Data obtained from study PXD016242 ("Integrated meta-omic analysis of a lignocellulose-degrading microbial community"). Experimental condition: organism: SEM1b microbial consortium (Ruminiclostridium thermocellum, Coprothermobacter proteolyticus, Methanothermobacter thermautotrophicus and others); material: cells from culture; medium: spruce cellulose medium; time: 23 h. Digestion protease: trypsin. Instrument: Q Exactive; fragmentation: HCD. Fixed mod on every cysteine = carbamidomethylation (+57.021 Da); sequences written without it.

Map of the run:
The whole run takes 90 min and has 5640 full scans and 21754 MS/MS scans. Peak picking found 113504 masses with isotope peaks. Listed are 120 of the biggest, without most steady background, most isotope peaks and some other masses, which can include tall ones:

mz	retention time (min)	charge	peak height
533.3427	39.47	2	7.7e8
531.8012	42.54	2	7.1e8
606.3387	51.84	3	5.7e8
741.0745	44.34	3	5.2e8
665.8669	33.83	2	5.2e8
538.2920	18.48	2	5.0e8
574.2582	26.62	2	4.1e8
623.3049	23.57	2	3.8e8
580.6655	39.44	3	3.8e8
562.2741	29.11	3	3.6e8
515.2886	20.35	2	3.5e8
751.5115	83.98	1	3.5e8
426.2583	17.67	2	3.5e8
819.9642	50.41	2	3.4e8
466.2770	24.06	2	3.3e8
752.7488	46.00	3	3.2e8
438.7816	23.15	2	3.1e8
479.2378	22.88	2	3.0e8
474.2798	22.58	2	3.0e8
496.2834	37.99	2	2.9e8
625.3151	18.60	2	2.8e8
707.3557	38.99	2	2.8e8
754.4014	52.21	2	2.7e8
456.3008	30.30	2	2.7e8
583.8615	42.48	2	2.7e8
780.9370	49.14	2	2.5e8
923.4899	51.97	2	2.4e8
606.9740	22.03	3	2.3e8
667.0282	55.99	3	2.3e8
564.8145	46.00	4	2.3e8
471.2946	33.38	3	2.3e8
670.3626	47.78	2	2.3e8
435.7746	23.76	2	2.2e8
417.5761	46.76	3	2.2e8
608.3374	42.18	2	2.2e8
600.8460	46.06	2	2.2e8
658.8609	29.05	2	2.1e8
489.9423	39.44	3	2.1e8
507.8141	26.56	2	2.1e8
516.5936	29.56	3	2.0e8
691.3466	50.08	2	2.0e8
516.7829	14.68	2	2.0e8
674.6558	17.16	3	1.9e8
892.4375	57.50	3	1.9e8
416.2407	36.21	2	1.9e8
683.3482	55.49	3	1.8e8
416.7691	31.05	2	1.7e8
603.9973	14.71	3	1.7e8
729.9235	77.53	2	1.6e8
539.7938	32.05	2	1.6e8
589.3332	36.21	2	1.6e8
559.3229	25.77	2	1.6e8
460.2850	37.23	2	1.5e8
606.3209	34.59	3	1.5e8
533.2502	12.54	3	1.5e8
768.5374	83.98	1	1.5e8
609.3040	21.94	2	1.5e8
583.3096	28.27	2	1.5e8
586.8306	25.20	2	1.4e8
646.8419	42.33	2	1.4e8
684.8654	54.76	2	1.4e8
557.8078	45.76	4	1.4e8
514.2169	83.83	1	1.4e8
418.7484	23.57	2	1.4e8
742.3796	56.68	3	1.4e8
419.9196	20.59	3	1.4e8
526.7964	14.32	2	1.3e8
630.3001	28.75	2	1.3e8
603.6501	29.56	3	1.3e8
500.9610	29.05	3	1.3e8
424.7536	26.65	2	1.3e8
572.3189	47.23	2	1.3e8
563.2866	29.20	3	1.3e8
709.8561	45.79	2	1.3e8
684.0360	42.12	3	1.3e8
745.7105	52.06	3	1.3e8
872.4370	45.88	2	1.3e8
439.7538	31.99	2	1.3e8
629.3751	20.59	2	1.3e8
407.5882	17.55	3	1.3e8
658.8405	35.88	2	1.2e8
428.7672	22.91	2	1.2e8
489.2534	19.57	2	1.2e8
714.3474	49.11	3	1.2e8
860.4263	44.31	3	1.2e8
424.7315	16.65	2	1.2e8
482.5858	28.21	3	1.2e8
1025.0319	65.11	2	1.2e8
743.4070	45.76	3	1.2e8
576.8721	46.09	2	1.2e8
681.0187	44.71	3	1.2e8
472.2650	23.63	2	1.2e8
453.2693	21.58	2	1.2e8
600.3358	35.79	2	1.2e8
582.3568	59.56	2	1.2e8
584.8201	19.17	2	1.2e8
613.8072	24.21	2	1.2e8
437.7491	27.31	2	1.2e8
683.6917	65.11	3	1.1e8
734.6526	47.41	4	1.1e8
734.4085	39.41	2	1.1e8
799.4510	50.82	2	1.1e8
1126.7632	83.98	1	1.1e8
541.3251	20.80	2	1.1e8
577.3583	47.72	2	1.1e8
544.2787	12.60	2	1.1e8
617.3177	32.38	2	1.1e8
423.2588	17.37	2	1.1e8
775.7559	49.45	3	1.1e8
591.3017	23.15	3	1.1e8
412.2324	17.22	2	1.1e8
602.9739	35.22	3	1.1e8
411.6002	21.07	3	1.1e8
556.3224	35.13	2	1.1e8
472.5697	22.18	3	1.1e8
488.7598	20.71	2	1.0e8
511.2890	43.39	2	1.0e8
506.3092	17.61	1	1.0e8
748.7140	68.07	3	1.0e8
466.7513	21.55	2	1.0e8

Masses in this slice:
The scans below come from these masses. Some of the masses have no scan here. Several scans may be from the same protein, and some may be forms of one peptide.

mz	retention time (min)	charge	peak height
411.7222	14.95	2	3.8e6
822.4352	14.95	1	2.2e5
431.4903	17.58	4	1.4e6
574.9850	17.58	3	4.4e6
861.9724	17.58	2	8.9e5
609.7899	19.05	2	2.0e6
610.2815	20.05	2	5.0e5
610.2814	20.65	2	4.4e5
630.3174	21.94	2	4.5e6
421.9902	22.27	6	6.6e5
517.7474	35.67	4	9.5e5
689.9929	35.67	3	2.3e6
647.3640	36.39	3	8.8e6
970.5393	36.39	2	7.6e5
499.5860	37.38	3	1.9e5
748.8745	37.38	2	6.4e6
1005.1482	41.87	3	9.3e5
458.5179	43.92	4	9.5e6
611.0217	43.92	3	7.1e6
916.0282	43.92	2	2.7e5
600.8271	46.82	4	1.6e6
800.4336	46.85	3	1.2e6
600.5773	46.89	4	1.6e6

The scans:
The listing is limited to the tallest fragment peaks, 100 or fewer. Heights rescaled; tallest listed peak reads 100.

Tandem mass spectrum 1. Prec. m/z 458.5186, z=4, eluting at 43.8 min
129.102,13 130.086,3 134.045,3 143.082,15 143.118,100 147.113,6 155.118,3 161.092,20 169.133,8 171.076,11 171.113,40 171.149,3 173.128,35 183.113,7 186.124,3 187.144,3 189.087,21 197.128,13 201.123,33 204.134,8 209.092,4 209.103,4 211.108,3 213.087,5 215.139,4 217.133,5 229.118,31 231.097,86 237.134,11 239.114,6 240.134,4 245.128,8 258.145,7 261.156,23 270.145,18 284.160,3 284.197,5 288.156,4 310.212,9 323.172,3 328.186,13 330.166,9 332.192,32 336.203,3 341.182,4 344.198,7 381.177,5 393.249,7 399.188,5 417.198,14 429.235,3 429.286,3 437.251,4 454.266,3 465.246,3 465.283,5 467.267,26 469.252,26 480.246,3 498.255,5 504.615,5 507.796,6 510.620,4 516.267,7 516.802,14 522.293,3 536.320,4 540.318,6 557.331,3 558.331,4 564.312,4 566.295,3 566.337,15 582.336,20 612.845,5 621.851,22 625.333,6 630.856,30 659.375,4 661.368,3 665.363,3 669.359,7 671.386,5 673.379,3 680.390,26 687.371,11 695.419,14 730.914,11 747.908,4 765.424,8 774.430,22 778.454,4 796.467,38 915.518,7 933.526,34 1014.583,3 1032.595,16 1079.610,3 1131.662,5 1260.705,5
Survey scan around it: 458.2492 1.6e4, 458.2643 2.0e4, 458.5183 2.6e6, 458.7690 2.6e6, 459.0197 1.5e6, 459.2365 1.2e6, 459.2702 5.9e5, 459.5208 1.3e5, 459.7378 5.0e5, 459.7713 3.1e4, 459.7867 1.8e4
Possible sequences:
  LGISTVEVVHTILHAGGK | firm, 99%
Assigned peaks: y1-H2O at 129.102 | y1-NH3 at 130.086 | a2 at 143.118 | y1 at 147.113 | int. ST-CO at 161.092 | int. ST-H2O at 171.076 | b2 at 171.113 | int. IS-CO at 173.128 | int. IS-H2O at 183.113 | y2-H2O at 186.124 | int. TI-CO at 187.144 | int. ST at 189.087 | int. TI-H2O at 197.128 | int. IS at 201.123 | y2 at 204.134 | int. HA at 209.103 | int. VE-H2O at 211.108 | int. TI at 215.139 | int. VE at 229.118 | int. VH at 237.134 | int. HT at 239.114 | int. GIS-H2O at 240.134 | int. GIS at 258.145 | y3 at 261.156 | int. STV-H2O at 270.145 | b3 at 284.197 | int. STV at 288.156 | int. VEV at 328.186 | int. TVE at 330.166 | y4 at 332.192 | int. VVH at 336.203 | int. STVE at 417.198 | int. TVEV at 429.235 | int. VVHT at 437.251 | int. EVVH at 465.246 | int. HTIL at 465.283 | y9^2+ at 467.267 | y5 at 469.252 | y10-H2O^2+ at 507.796 | y10^2+ at 516.802 | y11-H2O^2+ at 557.331 | y11^2+ at 566.337 | y6 at 582.336 | y12-H2O^2+ at 621.851 | y12^2+ at 630.856 | y13-H2O^2+ at 671.386 | y13^2+ at 680.390 | y7 at 695.419 | y14^2+ at 730.914 | y15-H2O^2+ at 765.424 | y15^2+ at 774.430 | y8-H2O at 778.454 | y8 at 796.467 | y9-H2O at 915.518 | y9 at 933.526 | y10-H2O at 1014.583 | y10 at 1032.595 | y11 at 1131.662 | y12 at 1260.705

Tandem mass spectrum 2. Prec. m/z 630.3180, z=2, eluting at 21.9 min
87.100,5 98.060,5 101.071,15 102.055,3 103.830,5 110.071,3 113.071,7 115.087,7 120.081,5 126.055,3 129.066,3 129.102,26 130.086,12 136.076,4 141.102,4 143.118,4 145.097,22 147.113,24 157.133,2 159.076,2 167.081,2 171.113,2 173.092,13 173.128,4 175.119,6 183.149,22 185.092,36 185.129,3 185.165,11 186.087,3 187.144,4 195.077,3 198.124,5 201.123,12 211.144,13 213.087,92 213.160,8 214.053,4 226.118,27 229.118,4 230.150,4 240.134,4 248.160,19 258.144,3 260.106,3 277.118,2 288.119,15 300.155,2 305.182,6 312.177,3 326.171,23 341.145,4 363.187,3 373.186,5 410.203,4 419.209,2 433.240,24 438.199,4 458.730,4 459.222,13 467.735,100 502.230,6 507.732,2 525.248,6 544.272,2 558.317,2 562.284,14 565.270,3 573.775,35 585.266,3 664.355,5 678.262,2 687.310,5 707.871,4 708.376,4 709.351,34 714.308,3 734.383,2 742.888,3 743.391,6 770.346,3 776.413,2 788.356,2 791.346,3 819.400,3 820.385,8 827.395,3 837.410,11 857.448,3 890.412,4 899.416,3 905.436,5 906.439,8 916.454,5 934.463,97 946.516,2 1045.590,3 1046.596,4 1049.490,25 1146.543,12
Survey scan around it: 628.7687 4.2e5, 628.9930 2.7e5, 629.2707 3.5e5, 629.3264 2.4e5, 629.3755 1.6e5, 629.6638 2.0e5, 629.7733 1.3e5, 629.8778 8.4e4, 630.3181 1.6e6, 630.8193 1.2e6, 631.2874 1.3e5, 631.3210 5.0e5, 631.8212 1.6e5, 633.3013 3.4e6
Possible sequences:
  IPDPQFEGQTK | firm, 99%
Assigned peaks: imm Q at 101.071 | imm E at 102.055 | imm F at 120.081 | y1-H2O at 129.102 | y1-NH3 at 130.086 | y1 at 147.113 | a2 at 183.149 | int. PD-CO at 185.092 | int. GQ at 186.087 | int. PQ-CO at 198.124 | b2 at 211.144 | int. PD at 213.087 | int. PQ at 226.118 | y2-H2O at 230.150 | y2 at 248.160 | int. FE at 277.118 | b3 at 326.171 | int. DPQ at 341.145 | int. PQF at 373.186 | y7-H2O^2+ at 410.203 | y7^2+ at 419.209 | y4 at 433.240 | int. PDPQ at 438.199 | y8-H2O^2+ at 458.730 | y8-NH3^2+ at 459.222 | y8^2+ at 467.735 | int. PQFE at 502.230 | y9^2+ at 525.248 | y5-H2O at 544.272 | y5 at 562.284 | y10^2+ at 573.775 | int. PDPQF at 585.266 | int. PQFEGQ at 687.310 | y6 at 709.351 | int. PDPQFE at 714.308 | y7-H2O at 819.400 | y7-NH3 at 820.385 | b7 at 827.395 | y7 at 837.410 | y8-H2O at 916.454 | y8 at 934.463 | y9 at 1049.490 | y10 at 1146.543

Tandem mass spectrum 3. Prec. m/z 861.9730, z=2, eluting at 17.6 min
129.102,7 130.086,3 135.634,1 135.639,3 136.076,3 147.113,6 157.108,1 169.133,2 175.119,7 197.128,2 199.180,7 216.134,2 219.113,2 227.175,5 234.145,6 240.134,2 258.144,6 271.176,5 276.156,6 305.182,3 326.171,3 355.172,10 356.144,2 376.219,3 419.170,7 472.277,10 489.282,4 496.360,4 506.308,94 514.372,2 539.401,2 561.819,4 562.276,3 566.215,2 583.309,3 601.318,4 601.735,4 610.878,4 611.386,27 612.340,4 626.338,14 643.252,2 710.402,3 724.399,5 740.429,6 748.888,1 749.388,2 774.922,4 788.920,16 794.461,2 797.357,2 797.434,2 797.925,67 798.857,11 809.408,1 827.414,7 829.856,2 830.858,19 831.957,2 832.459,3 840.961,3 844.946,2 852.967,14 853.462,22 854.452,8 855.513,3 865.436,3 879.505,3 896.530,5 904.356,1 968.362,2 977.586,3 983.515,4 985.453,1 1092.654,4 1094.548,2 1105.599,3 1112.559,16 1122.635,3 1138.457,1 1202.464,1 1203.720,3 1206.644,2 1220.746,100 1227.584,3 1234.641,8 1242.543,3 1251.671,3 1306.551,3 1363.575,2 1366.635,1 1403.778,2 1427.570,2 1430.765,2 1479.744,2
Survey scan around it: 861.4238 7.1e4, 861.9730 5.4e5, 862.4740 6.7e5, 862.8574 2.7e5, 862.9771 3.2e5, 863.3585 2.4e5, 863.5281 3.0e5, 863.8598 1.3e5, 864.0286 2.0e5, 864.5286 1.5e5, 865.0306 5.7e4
Possible sequences:
  IILRDERPEEPVEK | firm, 99%
Assigned peaks: y1-H2O at 129.102 | y1-NH3 at 130.086 | y1 at 147.113 | a2 at 199.180 | b2 at 227.175 | y2-H2O at 258.144 | y2 at 276.156 | int. EPV at 326.171 | int. PEE at 356.144 | y4 at 472.277 | b4 at 496.360 | b9^2+ at 561.819 | y5-H2O at 583.309 | y5 at 601.318 | b5 at 611.386 | b10^2+ at 626.338 | b12^2+ at 724.399 | b6 at 740.429 | y12^2+ at 748.888 | y12^2+ isotope at 749.388 | b13^2+ at 788.920 | y7-H2O at 809.408 | y7 at 827.414 | precursor-H2O^2+ at 852.967 | precursor-NH3^2+ at 853.462 | b7-NH3 at 879.505 | b7 at 896.530 | y8 at 983.515 | y9-H2O at 1094.548 | b9-NH3 at 1105.599 | y9 at 1112.559 | b9 at 1122.635 | y10 at 1227.584 | b10-NH3 at 1234.641 | b10 at 1251.671 | b12-NH3 at 1430.765 | y12-NH3 at 1479.744

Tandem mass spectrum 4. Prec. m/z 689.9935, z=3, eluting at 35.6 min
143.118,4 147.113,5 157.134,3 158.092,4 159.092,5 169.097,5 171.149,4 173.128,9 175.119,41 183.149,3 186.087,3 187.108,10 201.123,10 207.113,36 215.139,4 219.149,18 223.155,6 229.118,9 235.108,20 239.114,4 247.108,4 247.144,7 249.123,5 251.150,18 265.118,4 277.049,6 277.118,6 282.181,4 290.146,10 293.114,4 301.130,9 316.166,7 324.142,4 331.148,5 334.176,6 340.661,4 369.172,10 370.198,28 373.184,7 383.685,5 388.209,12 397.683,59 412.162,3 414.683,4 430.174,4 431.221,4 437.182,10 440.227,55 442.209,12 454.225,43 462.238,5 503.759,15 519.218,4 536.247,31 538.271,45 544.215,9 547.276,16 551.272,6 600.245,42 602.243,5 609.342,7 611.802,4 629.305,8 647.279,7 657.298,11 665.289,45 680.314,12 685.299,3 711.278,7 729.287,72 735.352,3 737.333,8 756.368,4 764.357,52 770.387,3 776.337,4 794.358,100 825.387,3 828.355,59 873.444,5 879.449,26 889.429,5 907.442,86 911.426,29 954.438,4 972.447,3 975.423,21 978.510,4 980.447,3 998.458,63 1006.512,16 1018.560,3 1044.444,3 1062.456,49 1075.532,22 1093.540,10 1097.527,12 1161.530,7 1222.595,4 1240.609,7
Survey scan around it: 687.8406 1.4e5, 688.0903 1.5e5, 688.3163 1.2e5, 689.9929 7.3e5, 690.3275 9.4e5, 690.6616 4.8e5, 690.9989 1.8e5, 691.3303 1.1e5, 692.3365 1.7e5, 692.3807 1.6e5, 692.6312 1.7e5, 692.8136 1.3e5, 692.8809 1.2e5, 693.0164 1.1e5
Possible sequences:
  HLHYEGGIVSFVEYM(+15.99)DR | firm, 99%
Assigned peaks: y1-NH3 at 158.092 | int. VS-H2O at 169.097 | y1 at 175.119 | int. VS at 187.108 | int. VE-CO at 201.123 | int. SF-CO at 207.113 | int. FV-CO at 219.149 | a2 at 223.155 | int. VE at 229.118 | int. SF at 235.108 | int. FV at 247.144 | b2 at 251.150 | int. YE-CO at 265.118 | y2 at 290.146 | int. YE at 293.114 | int. HY at 301.130 | int. VSF-H2O at 316.166 | int. VSF at 334.176 | b5^2+ at 340.661 | b6^2+ at 369.172 | b3-H2O at 370.198 | y3-CH4SO at 373.184 | b3 at 388.209 | b7^2+ at 397.683 | int. HYE-H2O at 412.162 | y6^2+ at 414.683 | int. HYE at 430.174 | y3 at 437.182 | b8^2+ at 454.225 | b9^2+ at 503.759 | y4-CH4SO at 536.247 | b10-H2O^2+ at 538.271 | b10^2+ at 547.276 | b4 at 551.272 | y4 at 600.245 | b11-H2O^2+ at 611.802 | y5-CH4SO at 665.289 | b5 at 680.314 | y5-H2O at 711.278 | y5 at 729.287 | b6 at 737.333 | y6-CH4SO at 764.357 | b7 at 794.358 | y6 at 828.355 | a8 at 879.449 | b8-H2O at 889.429 | b8 at 907.442 | y7-CH4SO at 911.426 | y7 at 975.423 | a9 at 978.510 | y8-CH4SO at 998.458 | b9 at 1006.512 | y8-H2O at 1044.444 | y8 at 1062.456 | b10-H2O at 1075.532 | b10 at 1093.540 | y9-CH4SO at 1097.527 | y9 at 1161.530 | b11-H2O at 1222.595 | b11 at 1240.609

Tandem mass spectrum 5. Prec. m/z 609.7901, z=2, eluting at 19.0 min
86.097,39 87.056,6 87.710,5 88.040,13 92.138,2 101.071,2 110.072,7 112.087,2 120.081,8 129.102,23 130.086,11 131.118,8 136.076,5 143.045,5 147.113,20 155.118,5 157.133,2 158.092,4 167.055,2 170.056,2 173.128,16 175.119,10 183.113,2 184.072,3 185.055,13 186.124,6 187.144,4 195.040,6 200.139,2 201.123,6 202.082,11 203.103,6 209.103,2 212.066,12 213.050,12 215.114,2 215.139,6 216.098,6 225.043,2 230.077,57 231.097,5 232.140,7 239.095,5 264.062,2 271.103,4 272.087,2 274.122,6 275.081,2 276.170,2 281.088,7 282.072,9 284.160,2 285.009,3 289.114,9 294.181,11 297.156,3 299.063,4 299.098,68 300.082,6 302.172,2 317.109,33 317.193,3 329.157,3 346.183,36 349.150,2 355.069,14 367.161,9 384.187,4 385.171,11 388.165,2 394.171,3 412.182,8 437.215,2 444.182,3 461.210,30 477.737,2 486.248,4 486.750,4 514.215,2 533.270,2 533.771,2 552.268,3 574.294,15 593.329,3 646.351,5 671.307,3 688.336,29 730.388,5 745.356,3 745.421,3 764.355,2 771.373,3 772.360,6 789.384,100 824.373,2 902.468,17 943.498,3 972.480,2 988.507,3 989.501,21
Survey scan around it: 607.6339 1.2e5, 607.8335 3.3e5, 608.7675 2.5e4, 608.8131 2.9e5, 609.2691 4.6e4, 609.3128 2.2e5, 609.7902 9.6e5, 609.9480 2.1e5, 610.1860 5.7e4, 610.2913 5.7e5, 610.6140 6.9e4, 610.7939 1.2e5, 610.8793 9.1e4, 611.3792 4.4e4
Possible sequences:
  DNSITNIDNGR | firm, 99%
Assigned peaks: imm L/I at 86.097 | imm N at 87.056 | a1 at 88.040 | imm R-NH3 at 112.087 | y1-NH3 at 158.092 | int. SI-CO at 173.128 | y1 at 175.119 | int. SI-H2O at 183.113 | int. IT-CO at 187.144 | int. SI at 201.123 | a2 at 202.082 | b2-H2O at 212.066 | b2-NH3 at 213.050 | y2-NH3 at 215.114 | int. IT at 215.139 | int. TN at 216.098 | b2 at 230.077 | y2 at 232.140 | int. SIT-H2O at 284.160 | a3 at 289.114 | b3-H2O at 299.098 | b3-NH3 at 300.082 | int. SIT at 302.172 | b3 at 317.109 | y3-NH3 at 329.157 | y3 at 346.183 | b4-H2O at 412.182 | y4-NH3 at 444.182 | y4 at 461.210 | y9-H2O^2+ at 486.248 | y9-H2O^2+ isotope at 486.750 | b5-NH3 at 514.215 | y5 at 574.294 | y6-NH3 at 671.307 | y6 at 688.336 | y7-H2O at 771.373 | y7-NH3 at 772.360 | y7 at 789.384 | y8 at 902.468 | y9-NH3 at 972.480 | y9 at 989.501

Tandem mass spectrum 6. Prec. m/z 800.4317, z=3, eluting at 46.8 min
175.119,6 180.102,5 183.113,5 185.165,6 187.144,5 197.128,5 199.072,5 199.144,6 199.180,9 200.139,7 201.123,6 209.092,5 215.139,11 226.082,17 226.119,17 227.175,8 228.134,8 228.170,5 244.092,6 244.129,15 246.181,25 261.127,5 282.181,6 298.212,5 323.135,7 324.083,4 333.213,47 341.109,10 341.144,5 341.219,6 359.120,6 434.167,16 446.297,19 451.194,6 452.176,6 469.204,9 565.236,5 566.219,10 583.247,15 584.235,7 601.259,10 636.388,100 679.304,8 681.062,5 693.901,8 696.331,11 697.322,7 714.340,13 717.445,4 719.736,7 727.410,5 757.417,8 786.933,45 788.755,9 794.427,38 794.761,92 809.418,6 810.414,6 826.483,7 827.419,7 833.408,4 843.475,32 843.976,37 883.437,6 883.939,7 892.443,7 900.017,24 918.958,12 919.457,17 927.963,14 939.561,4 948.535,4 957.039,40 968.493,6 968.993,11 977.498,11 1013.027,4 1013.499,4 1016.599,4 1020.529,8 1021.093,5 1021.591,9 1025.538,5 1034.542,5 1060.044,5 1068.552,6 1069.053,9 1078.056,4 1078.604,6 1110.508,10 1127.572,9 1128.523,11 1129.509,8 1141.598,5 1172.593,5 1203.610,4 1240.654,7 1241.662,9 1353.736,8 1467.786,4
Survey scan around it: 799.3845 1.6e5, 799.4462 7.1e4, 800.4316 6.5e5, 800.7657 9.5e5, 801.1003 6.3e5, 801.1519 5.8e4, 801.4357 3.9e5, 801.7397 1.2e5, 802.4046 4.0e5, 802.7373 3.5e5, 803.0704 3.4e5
Possible sequences:
  ENDKNLLGEDVREGLTAVISVK | firm, 99%
Assigned peaks: int. IS-H2O at 183.113 | int. LL-CO at 199.180 | int. NL-CO at 200.139 | int. IS at 201.123 | y4-NH3^2+ at 215.139 | b2-H2O at 226.082 | int. LL at 227.175 | int. NL at 228.134 | y2-H2O at 228.170 | b2 at 244.092 | int. DK at 244.129 | y2 at 246.181 | y3 at 333.213 | b3-H2O at 341.109 | int. NLL at 341.219 | b3 at 359.120 | y4 at 446.297 | b4-H2O at 469.204 | b5-H2O at 583.247 | b5-NH3 at 584.235 | b5 at 601.259 | y12^2+ at 636.388 | y19^3+ at 681.062 | y13^2+ at 693.901 | b6-H2O at 696.331 | b6 at 714.340 | y7 at 717.445 | y21^3+ at 757.417 | y15^2+ at 786.933 | precursor-H2O^3+ at 794.427 | precursor-NH3^3+ at 794.761 | b7-H2O at 809.418 | b7 at 827.419 | b15-NH3^2+ at 833.408 | y16^2+ at 843.475 | y16^2+ isotope at 843.976 | b16-H2O^2+ at 883.437 | b16-NH3^2+ at 883.939 | b16^2+ at 892.443 | y17^2+ at 900.017 | b17-H2O^2+ at 918.958 | b17-NH3^2+ at 919.457 | b17^2+ at 927.963 | y18^2+ at 957.039 | b18-H2O^2+ at 968.493 | b18-NH3^2+ at 968.993 | b18^2+ at 977.498 | b9 at 1013.499 | y10 at 1016.599 | y19^2+ at 1021.093 | y19^2+ isotope at 1021.591 | b20-H2O^2+ at 1068.552 | b20-H2O^2+ isotope at 1069.053 | y20^2+ at 1078.604 | b10-H2O at 1110.508 | b10 at 1128.523

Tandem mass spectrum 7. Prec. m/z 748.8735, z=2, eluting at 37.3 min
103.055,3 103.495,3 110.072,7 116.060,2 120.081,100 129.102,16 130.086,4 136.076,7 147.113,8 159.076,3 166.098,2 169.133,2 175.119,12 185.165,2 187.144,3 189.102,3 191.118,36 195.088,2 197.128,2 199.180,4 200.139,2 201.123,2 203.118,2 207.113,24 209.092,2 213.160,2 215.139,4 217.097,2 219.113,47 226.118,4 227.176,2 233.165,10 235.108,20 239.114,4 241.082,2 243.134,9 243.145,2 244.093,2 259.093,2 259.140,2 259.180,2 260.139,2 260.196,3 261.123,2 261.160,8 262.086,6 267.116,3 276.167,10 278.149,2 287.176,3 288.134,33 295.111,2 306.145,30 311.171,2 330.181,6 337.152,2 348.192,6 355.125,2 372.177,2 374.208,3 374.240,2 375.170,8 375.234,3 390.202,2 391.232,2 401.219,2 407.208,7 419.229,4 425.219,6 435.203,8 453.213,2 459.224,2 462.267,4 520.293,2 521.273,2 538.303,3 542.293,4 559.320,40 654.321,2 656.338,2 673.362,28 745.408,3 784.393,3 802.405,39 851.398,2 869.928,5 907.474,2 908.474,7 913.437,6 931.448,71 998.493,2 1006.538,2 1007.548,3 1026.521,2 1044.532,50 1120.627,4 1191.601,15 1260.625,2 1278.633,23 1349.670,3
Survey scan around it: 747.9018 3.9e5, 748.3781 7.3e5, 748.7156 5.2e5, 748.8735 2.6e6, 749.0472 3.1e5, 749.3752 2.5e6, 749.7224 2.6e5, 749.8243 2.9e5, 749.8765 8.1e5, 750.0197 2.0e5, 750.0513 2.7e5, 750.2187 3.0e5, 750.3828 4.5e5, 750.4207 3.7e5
Possible sequences:
  FASFLEENPSVTR | firm, 99%
Assigned peaks: imm F at 120.081 | int. AS at 159.076 | y1 at 175.119 | a2 at 191.118 | int. VT at 201.123 | int. SF-CO at 207.113 | int. LE-CO at 215.139 | int. SF-H2O at 217.097 | b2 at 219.113 | int. FL-CO at 233.165 | int. SF at 235.108 | int. EE-H2O at 241.082 | int. LE at 243.134 | int. EN at 244.093 | int. EE at 259.093 | y2-NH3 at 259.140 | int. FL at 261.160 | y2 at 276.167 | a3 at 278.149 | b3-H2O at 288.134 | b3 at 306.145 | int. SFL-H2O at 330.181 | int. SFL at 348.192 | int. LEE at 372.177 | y3 at 375.234 | int. FLE at 390.202 | int. ASFL at 419.229 | a4 at 425.219 | b4-H2O at 435.203 | b4 at 453.213 | y4 at 462.267 | y5-NH3 at 542.293 | y5 at 559.320 | y6-NH3 at 656.338 | y6 at 673.362 | y7-H2O at 784.393 | y7 at 802.405 | y8-H2O at 913.437 | y8 at 931.448 | y9-H2O at 1026.521 | y9 at 1044.532 | y10 at 1191.601 | y11-H2O at 1260.625 | y11 at 1278.633 | y12 at 1349.670

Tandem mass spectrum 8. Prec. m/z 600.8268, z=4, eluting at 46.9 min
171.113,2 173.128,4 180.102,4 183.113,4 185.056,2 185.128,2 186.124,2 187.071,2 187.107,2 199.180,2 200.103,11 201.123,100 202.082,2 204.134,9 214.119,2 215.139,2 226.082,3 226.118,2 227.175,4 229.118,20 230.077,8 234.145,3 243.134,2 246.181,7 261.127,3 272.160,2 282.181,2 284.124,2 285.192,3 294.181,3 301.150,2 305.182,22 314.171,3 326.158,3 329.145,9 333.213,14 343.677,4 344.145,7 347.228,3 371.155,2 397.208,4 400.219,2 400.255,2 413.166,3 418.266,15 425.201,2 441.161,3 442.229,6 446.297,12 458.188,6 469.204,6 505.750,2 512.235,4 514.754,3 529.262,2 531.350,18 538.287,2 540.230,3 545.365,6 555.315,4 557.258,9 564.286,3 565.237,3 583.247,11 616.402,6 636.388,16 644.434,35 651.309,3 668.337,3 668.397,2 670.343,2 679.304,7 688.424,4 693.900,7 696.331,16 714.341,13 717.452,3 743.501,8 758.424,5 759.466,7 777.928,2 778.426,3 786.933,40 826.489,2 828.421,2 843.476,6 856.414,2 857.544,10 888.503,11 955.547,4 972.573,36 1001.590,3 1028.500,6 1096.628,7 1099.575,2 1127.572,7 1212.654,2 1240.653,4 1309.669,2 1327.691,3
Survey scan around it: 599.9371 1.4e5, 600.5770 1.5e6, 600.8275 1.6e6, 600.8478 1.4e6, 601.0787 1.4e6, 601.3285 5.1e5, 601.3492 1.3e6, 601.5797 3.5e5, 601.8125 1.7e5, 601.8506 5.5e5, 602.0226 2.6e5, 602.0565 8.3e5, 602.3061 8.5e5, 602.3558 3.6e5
Possible sequences:
  ENDKNLLGEDVREGLTAVISVK at M+1 | firm, 99%
Assigned peaks: y4-NH3^2+ at 215.139 | b2-H2O at 226.082 | y2 at 246.181 | int. GLT at 272.160 | y3 at 333.213 | int. EDV at 344.145 | y4 at 446.297 | b4-H2O at 469.204 | y5 at 545.365 | b5-H2O at 583.247 | y6 at 616.402 | y12^2+ at 636.388 | y13^2+ at 693.900 | b6-H2O at 696.331 | b6 at 714.341 | y7 at 717.452 | y14^2+ at 758.424 | y15-H2O^2+ at 777.928 | y15-NH3^2+ at 778.426 | y15^2+ at 786.933 | y16^2+ at 843.476

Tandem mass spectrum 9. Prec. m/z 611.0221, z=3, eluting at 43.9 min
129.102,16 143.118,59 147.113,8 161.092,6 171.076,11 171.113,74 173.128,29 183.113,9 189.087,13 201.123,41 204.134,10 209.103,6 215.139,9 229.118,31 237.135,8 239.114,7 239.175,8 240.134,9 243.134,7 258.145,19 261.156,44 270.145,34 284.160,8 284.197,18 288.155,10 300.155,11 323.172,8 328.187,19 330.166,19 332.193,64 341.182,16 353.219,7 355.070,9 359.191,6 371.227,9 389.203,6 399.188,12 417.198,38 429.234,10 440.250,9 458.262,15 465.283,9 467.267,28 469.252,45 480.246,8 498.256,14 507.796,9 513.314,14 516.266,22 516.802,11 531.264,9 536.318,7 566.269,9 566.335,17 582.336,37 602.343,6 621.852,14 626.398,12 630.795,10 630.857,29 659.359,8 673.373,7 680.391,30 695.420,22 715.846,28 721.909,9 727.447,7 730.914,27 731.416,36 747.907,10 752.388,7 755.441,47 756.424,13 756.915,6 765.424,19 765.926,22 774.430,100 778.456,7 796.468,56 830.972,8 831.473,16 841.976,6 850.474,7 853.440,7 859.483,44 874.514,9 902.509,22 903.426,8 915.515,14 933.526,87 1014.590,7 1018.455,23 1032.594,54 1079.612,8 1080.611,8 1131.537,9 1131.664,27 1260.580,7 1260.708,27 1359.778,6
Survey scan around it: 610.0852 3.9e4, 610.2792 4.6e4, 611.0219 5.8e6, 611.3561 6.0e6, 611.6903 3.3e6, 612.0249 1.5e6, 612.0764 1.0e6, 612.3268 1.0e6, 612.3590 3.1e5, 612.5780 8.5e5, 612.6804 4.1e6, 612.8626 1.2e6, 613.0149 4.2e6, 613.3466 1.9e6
The same neutral mass as scan 1, at another charge and at about the same time. The peaks in common include scan 1's y10^2+, y11, y11^2+, y12, y12^2+, y13^2+, y14^2+ and y15^2+.
Possible sequences:
  LGISTVEVVHTILHAGGK | firm, 99%
Assigned peaks: y1-H2O at 129.102 | a2 at 143.118 | y1 at 147.113 | int. ST-CO at 161.092 | int. ST-H2O at 171.076 | b2 at 171.113 | int. IS-CO at 173.128 | int. IS-H2O at 183.113 | int. ST at 189.087 | int. IS at 201.123 | y2 at 204.134 | int. HA at 209.103 | int. TI at 215.139 | int. VE at 229.118 | int. VH at 237.135 | int. HT at 239.114 | int. GIS-H2O at 240.134 | int. GIS at 258.145 | y3 at 261.156 | int. STV-H2O at 270.145 | b3 at 284.197 | int. STV at 288.155 | int. VEV at 328.187 | int. TVE at 330.166 | y4 at 332.193 | b4-H2O at 353.219 | int. GIST at 359.191 | b4 at 371.227 | int. STVE at 417.198 | int. TVEV at 429.234 | y9-H2O^2+ at 458.262 | int. HTIL at 465.283 | y9^2+ at 467.267 | y5 at 469.252 | y10-H2O^2+ at 507.796 | y10^2+ at 516.802 | y11^2+ at 566.335 | y6 at 582.336 | y12-H2O^2+ at 621.852 | y12^2+ at 630.857 | y13^2+ at 680.391 | y7 at 695.420 | y14-H2O^2+ at 721.909 | y14^2+ at 730.914 | y14^2+ isotope at 731.416 | y15-H2O^2+ at 765.424 | y15-H2O^2+ isotope at 765.926 | y15^2+ at 774.430 | y8-H2O at 778.456 | y8 at 796.468 | y16^2+ at 830.972 | y16^2+ isotope at 831.473 | y17-H2O^2+ at 850.474 | y17^2+ at 859.483 | y9-H2O at 915.515 | y9 at 933.526 | y10-H2O at 1014.590 | y10 at 1032.594 | y11 at 1131.664 | y12 at 1260.708 | y13 at 1359.778

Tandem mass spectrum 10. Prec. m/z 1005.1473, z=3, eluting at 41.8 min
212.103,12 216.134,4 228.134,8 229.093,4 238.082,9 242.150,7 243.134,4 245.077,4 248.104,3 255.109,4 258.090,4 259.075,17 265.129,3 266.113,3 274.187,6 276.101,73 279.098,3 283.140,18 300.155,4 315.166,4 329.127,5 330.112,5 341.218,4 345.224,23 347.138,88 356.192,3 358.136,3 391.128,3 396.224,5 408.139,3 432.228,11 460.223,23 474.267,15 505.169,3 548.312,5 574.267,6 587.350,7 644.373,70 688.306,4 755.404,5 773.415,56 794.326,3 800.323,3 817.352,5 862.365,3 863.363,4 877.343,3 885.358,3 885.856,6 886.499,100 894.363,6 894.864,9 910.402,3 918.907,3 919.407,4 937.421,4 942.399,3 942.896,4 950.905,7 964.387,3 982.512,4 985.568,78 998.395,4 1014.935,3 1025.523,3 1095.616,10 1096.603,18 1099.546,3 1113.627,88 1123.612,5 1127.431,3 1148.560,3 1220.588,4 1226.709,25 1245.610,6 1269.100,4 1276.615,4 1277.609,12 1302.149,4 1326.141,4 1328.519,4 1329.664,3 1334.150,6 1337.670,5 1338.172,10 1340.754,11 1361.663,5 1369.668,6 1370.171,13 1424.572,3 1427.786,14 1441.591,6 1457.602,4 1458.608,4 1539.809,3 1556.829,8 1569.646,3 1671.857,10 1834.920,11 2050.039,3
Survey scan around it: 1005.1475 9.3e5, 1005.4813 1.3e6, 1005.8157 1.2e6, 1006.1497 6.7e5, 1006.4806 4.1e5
Possible sequences:
  M(+15.99)QAINNEM(+15.99)SKYDESNIQVLEGLEAVR | firm, 99%
Assigned peaks: b2-CH4SO at 212.103 | int. SK at 216.134 | int. IN at 228.134 | int. NN at 229.093 | int. IQ at 242.150 | int. LE at 243.134 | int. DE at 245.077 | a2 at 248.104 | b2-H2O at 258.090 | b2-NH3 at 259.075 | y2 at 274.187 | b2 at 276.101 | int. YD at 279.098 | b3-CH4SO at 283.140 | int. LEG at 300.155 | int. SNI at 315.166 | b3-H2O at 329.127 | b3-NH3 at 330.112 | int. IQV at 341.218 | y3 at 345.224 | b3 at 347.138 | int. NIQ at 356.192 | int. NNE at 358.136 | int. NEM(+15.99) at 391.128 | b4-CH4SO at 396.224 | int. YDE at 408.139 | a4 at 432.228 | b4 at 460.223 | y4 at 474.267 | int. NNEM(+15.99) at 505.169 | y10-H2O^2+ at 548.312 | b5 at 574.267 | y5 at 587.350 | y6 at 644.373 | b6 at 688.306 | y7-H2O at 755.404 | y7 at 773.415 | b7-NH3 at 800.323 | b7 at 817.352 | b15-H2O^2+ at 885.358 | b15-NH3^2+ at 885.856 | y8 at 886.499 | b15^2+ at 894.363 | b15^2+ isotope at 894.864 | b16-NH3^2+ at 942.399 | b16-NH3^2+ isotope at 942.896 | b16^2+ at 950.905 | b8 at 964.387 | y9 at 985.568 | b17^2+ at 1014.935 | y18^2+ at 1025.523 | y10-H2O at 1095.616 | y10-NH3 at 1096.603 | y10 at 1113.627 | y21^2+ at 1220.588 | y11 at 1226.709 | y22-CH4SO^2+ at 1245.610 | y22-NH3^2+ at 1269.100 | y22^2+ at 1277.609 | y23-CH4SO^2+ at 1302.149 | y23^2+ at 1334.150 | y24-CH4SO^2+ at 1337.670 | y24-CH4SO^2+ isotope at 1338.172 | y12 at 1340.754 | y24^2+ at 1369.668 | y24^2+ isotope at 1370.171 | y13 at 1427.786 | b12 at 1457.602 | b12 isotope at 1458.608 | y14-NH3 at 1539.809 | y14 at 1556.829 | y15 at 1671.857 | y16 at 1834.920 | y18 at 2050.039

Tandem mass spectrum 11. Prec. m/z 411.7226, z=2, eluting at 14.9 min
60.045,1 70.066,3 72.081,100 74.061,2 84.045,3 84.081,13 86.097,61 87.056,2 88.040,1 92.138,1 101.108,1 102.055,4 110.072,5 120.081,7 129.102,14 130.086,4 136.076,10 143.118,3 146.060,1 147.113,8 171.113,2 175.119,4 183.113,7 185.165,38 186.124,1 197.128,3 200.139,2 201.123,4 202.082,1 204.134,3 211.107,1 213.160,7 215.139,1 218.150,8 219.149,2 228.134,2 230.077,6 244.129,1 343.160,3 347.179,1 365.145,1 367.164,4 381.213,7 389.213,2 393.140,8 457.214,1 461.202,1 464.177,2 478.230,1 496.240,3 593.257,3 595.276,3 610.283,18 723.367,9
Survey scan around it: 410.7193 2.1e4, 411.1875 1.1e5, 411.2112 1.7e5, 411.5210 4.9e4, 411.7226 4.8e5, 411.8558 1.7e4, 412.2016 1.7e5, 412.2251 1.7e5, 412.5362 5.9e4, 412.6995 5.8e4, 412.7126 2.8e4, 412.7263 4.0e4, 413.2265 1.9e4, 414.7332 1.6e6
Possible sequences:
  VLNDYAK | firm, 99%
Assigned peaks: imm V at 72.081 | imm K-NH3 at 84.081 | imm L/I at 86.097 | imm N at 87.056 | imm D at 88.040 | imm K at 101.108 | y1-H2O at 129.102 | y1-NH3 at 130.086 | imm Y at 136.076 | y1 at 147.113 | a2 at 185.165 | y2-H2O at 200.139 | y2-NH3 at 201.123 | int. ND-CO at 202.082 | b2 at 213.160 | y2 at 218.150 | int. LN at 228.134 | int. ND at 230.077 | int. LND at 343.160 | y3 at 381.213 | int. NDY at 393.140 | int. NDYA at 464.177 | y4-H2O at 478.230 | y4 at 496.240 | y5-NH3 at 593.257 | y5 at 610.283 | y6 at 723.367

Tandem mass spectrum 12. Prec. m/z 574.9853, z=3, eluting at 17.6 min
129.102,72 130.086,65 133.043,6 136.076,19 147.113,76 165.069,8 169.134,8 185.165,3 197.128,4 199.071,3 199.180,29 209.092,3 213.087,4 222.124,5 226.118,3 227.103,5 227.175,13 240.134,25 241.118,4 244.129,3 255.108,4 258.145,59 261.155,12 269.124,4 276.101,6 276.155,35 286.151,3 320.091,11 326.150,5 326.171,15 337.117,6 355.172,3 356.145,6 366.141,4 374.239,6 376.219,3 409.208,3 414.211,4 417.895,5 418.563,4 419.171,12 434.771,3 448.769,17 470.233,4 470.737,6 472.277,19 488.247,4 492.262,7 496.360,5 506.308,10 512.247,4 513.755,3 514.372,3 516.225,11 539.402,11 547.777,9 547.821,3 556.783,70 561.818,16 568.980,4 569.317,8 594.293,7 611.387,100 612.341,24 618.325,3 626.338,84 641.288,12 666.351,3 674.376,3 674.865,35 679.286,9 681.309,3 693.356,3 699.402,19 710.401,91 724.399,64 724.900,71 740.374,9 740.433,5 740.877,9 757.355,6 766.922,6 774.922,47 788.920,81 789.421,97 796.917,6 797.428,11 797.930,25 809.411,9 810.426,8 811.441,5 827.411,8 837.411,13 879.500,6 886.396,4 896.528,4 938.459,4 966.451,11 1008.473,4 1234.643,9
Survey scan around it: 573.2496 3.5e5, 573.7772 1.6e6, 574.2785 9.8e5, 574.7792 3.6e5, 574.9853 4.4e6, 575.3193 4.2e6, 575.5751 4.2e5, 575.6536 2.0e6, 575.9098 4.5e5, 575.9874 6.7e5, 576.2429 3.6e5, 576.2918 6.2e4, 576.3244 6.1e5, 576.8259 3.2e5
Same neutral mass as scan 3, in a different charge state and at about the same time. The peaks in common include that scan's b9^2+, b10^2+, b12^2+, b13^2+, y1, y2, y4 and y7.
Possible sequences:
  IILRDERPEEPVEK | firm, 99%
Assigned peaks: y1-H2O at 129.102 | y1-NH3 at 130.086 | y1 at 147.113 | int. PV-CO at 169.134 | int. PV at 197.128 | a2 at 199.180 | int. PE-H2O at 209.092 | int. PE at 227.103 | b2 at 227.175 | y2-H2O at 258.145 | y2 at 276.155 | int. ER at 286.151 | int. EPV at 326.171 | int. PEE at 356.145 | y7^2+ at 414.211 | b7^2+ at 448.769 | y4 at 472.277 | y8^2+ at 492.262 | b4 at 496.360 | int. ERPE at 512.247 | y9-H2O^2+ at 547.777 | y9^2+ at 556.783 | b9^2+ at 561.818 | precursor-H2O^3+ at 568.980 | precursor-H2O^3+ isotope at 569.317 | b5 at 611.387 | b10^2+ at 626.338 | b11-NH3^2+ at 666.351 | b11^2+ at 674.865 | int. PEEPVE at 681.309 | b12^2+ at 724.399 | b12^2+ isotope at 724.900 | y12-NH3^2+ at 740.374 | b6 at 740.433 | y12-NH3^2+ isotope at 740.877 | b13^2+ at 788.920 | b13^2+ isotope at 789.421 | y13-NH3^2+ at 796.917 | y7-H2O at 809.411 | y7 at 827.411 | b7-NH3 at 879.500 | b7 at 896.528 | b10-NH3 at 1234.643
Apparently also in the isolation window: GDM(+15.99)QPDIINK (2+, m/z 573.78): y2 at 261.155 | b3 at 320.091 | y3 at 374.239 | y6 at 699.402 | b8 at 886.396

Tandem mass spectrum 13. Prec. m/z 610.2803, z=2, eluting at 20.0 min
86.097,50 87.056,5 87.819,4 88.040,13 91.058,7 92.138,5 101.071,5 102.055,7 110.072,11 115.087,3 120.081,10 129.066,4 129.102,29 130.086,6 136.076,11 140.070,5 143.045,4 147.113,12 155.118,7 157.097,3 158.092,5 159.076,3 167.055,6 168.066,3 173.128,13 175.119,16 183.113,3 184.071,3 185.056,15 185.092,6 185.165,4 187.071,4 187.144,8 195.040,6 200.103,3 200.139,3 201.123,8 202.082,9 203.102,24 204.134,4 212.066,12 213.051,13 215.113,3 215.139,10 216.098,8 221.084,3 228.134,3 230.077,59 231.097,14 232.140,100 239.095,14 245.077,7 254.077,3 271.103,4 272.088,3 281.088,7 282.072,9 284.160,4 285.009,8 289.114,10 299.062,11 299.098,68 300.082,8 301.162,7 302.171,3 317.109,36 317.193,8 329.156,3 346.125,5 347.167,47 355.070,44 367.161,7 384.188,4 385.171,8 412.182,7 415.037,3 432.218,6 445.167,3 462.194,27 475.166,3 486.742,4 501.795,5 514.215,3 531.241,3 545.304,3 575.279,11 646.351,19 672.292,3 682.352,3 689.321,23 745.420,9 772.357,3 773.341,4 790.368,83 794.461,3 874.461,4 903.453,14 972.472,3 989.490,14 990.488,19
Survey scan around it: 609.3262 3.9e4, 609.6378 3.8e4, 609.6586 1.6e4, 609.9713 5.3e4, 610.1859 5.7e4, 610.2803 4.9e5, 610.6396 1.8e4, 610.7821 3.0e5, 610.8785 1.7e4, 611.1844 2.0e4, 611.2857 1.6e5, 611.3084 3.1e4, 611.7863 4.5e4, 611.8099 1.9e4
Against scan 5, the neutral mass is about 0.98 Da heavier. The peaks in common include that scan's b2, b3, y1 and y2. Shifted by that mass: scan 5's y3 to 347.167, y4 to 462.194, y5 to 575.279, y6 to 689.321, y7 to 790.368.
Possible sequences:
  DNSITNIDN(+0.98)GR | firm, 99%
Assigned peaks: imm L/I at 86.097 | imm N at 87.056 | a1 at 88.040 | y1-NH3 at 158.092 | int. SI-CO at 173.128 | y1 at 175.119 | int. SI-H2O at 183.113 | int. IT-CO at 187.144 | int. NI-CO at 200.139 | int. SI at 201.123 | a2 at 202.082 | b2-H2O at 212.066 | b2-NH3 at 213.051 | y2-NH3 at 215.113 | int. IT at 215.139 | int. TN at 216.098 | int. NI at 228.134 | b2 at 230.077 | y2 at 232.140 | int. SIT-H2O at 284.160 | a3 at 289.114 | b3-H2O at 299.098 | b3-NH3 at 300.082 | int. SIT at 302.171 | b3 at 317.109 | y3-H2O at 329.156 | y3 at 347.167 | b4-H2O at 412.182 | y4-NH3 at 445.167 | y4 at 462.194 | y9-H2O^2+ at 486.742 | b5-NH3 at 514.215 | b5 at 531.241 | y5 at 575.279 | y6-NH3 at 672.292 | y6 at 689.321 | y7-H2O at 772.357 | y7-NH3 at 773.341 | y7 at 790.368 | y8 at 903.453 | y9-H2O at 972.472 | y9 at 990.488

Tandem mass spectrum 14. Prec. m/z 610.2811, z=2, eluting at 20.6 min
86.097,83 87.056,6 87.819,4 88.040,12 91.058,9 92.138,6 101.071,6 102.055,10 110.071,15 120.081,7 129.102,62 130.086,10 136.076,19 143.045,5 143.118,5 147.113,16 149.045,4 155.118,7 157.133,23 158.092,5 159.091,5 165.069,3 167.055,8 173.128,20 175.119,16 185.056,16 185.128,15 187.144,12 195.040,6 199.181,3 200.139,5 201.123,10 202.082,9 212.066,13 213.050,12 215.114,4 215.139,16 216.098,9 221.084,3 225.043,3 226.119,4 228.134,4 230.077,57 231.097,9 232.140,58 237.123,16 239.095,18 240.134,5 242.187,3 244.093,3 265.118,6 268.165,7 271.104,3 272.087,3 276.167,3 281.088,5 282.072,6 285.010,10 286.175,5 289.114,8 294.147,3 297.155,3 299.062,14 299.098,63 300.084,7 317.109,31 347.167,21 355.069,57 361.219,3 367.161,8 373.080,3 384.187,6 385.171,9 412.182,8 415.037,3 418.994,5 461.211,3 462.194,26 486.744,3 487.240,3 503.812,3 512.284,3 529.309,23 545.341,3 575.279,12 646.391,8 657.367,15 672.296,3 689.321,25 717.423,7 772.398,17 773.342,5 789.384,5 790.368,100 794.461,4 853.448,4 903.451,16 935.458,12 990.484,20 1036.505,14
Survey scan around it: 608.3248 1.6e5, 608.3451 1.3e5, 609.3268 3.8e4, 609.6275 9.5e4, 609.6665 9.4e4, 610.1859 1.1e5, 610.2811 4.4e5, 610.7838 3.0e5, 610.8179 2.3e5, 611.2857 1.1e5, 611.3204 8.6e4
Same precursor as scan 13. Recurring here: scan 13's y2, y3, y4, y5, y6, y7, y8 and y9.
Possible sequences:
  DNSITNIDN(+0.98)GR | firm, 99%
Assigned peaks: imm L/I at 86.097 | imm N at 87.056 | a1 at 88.040 | y1-NH3 at 158.092 | int. SI-CO at 173.128 | y1 at 175.119 | int. IT-CO at 187.144 | int. NI-CO at 200.139 | int. SI at 201.123 | a2 at 202.082 | b2-H2O at 212.066 | b2-NH3 at 213.050 | y2-NH3 at 215.114 | int. IT at 215.139 | int. TN at 216.098 | int. NI at 228.134 | b2 at 230.077 | y2 at 232.140 | a3 at 289.114 | b3-H2O at 299.098 | b3-NH3 at 300.084 | b3 at 317.109 | y3 at 347.167 | b4-H2O at 412.182 | y4 at 462.194 | y9-H2O^2+ at 486.744 | y5 at 575.279 | y6-NH3 at 672.296 | y6 at 689.321 | y7-NH3 at 773.342 | y7 at 790.368 | y8 at 903.451 | y9 at 990.484

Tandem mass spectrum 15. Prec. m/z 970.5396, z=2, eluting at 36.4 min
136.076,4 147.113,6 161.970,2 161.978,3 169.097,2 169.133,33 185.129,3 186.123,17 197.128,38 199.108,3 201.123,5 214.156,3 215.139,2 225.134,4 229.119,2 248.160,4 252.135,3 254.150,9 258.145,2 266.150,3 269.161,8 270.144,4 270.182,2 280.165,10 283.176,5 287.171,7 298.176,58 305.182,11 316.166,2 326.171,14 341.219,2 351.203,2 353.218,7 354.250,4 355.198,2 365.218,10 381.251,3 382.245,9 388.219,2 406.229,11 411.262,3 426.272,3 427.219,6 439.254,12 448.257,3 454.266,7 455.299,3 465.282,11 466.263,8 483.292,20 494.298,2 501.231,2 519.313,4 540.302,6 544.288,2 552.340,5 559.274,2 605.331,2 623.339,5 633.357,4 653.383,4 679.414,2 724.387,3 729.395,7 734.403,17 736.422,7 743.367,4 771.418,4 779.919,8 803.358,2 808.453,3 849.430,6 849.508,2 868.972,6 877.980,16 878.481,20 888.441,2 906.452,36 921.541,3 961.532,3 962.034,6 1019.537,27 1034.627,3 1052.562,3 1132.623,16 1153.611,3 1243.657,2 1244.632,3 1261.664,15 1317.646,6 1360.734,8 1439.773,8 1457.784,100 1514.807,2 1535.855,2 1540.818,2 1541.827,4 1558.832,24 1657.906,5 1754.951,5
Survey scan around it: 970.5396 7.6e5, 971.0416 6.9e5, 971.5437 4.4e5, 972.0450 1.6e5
Possible sequences:
  GKPVTPVEIIGDTNLTGTK | firm, 99%
Assigned peaks: y1 at 147.113 | b2-NH3 at 169.097 | int. PV-CO at 169.133 | b2 at 186.123 | int. PV at 197.128 | int. TP at 199.108 | int. VT at 201.123 | int. LT at 215.139 | int. VE at 229.119 | y2 at 248.160 | b3-NH3 at 266.150 | int. PVT-H2O at 280.165 | b3 at 283.176 | y3-H2O at 287.171 | int. PVT at 298.176 | y3 at 305.182 | int. PVE at 326.171 | a4 at 354.250 | b4-NH3 at 365.218 | b4 at 382.245 | y4-H2O at 388.219 | y4 at 406.229 | int. KPVT at 426.272 | int. TPVE at 427.219 | int. PVEI at 439.254 | a5 at 455.299 | b5-H2O at 465.282 | b5-NH3 at 466.263 | b5 at 483.292 | int. PVTPV at 494.298 | y5 at 519.313 | int. PVEII at 552.340 | int. PVTPVE at 623.339 | y6 at 633.357 | b7 at 679.414 | y14^2+ at 729.395 | y7 at 734.403 | y15^2+ at 779.919 | b8 at 808.453 | y8 at 849.430 | y17-H2O^2+ at 868.972 | y17^2+ at 877.980 | y17^2+ isotope at 878.481 | y9-H2O at 888.441 | y9 at 906.452 | b9 at 921.541 | precursor-H2O^2+ at 961.532 | precursor-NH3^2+ at 962.034 | y10 at 1019.537 | b10 at 1034.627 | y11 at 1132.623 | y12-H2O at 1243.657 | y12-NH3 at 1244.632 | y12 at 1261.664 | y13 at 1360.734 | y14-H2O at 1439.773 | y14 at 1457.784 | y15-H2O at 1540.818 | y15-H2O isotope at 1541.827 | y15 at 1558.832 | y16 at 1657.906 | y17 at 1754.951

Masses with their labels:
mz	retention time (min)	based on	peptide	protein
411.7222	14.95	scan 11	VLNDYAK	gyrB
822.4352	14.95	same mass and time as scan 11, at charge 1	VLNDYAK	gyrB
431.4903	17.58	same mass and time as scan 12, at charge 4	IILRDERPEEPVEK	gyrB
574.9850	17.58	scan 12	IILRDERPEEPVEK	gyrB
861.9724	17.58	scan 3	IILRDERPEEPVEK	gyrB
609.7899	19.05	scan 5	DNSITNIDNGR	gyrB
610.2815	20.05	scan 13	DNSITNIDN(+0.98)GR	gyrB
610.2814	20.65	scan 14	DNSITNIDN(+0.98)GR	gyrB
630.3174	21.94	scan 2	IPDPQFEGQTK	gyrB
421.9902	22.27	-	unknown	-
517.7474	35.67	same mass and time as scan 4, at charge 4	HLHYEGGIVSFVEYM(+15.99)DR	gyrB
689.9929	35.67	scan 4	HLHYEGGIVSFVEYM(+15.99)DR	gyrB
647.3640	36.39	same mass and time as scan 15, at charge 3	GKPVTPVEIIGDTNLTGTK	gyrB
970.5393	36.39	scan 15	GKPVTPVEIIGDTNLTGTK	gyrB
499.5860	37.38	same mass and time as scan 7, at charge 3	FASFLEENPSVTR	gyrB
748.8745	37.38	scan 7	FASFLEENPSVTR	gyrB
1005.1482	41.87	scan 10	M(+15.99)QAINNEM(+15.99)SKYDESNIQVLEGLEAVR	gyrB
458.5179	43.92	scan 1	LGISTVEVVHTILHAGGK	gyrB
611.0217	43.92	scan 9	LGISTVEVVHTILHAGGK	gyrB
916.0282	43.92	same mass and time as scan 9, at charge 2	LGISTVEVVHTILHAGGK	gyrB
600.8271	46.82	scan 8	ENDKNLLGEDVREGLTAVISVK at M+1	gyrB
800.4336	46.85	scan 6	ENDKNLLGEDVREGLTAVISVK	gyrB
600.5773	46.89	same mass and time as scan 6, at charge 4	ENDKNLLGEDVREGLTAVISVK	gyrB

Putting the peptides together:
- Scans 1, 2, 3, 4, 5, 6, 7, 8, 9, 10, 11, 12, 13, 14 and 15: 10 peptides of DNA gyrase subunit B (gyrB, A3DHZ9, Acetivibrio thermocellus). These scans cover residues 1-26, 71-81, 91-108, 153-171, 207-237, 298-304, 311-343 and 363-375 of its 641 residues.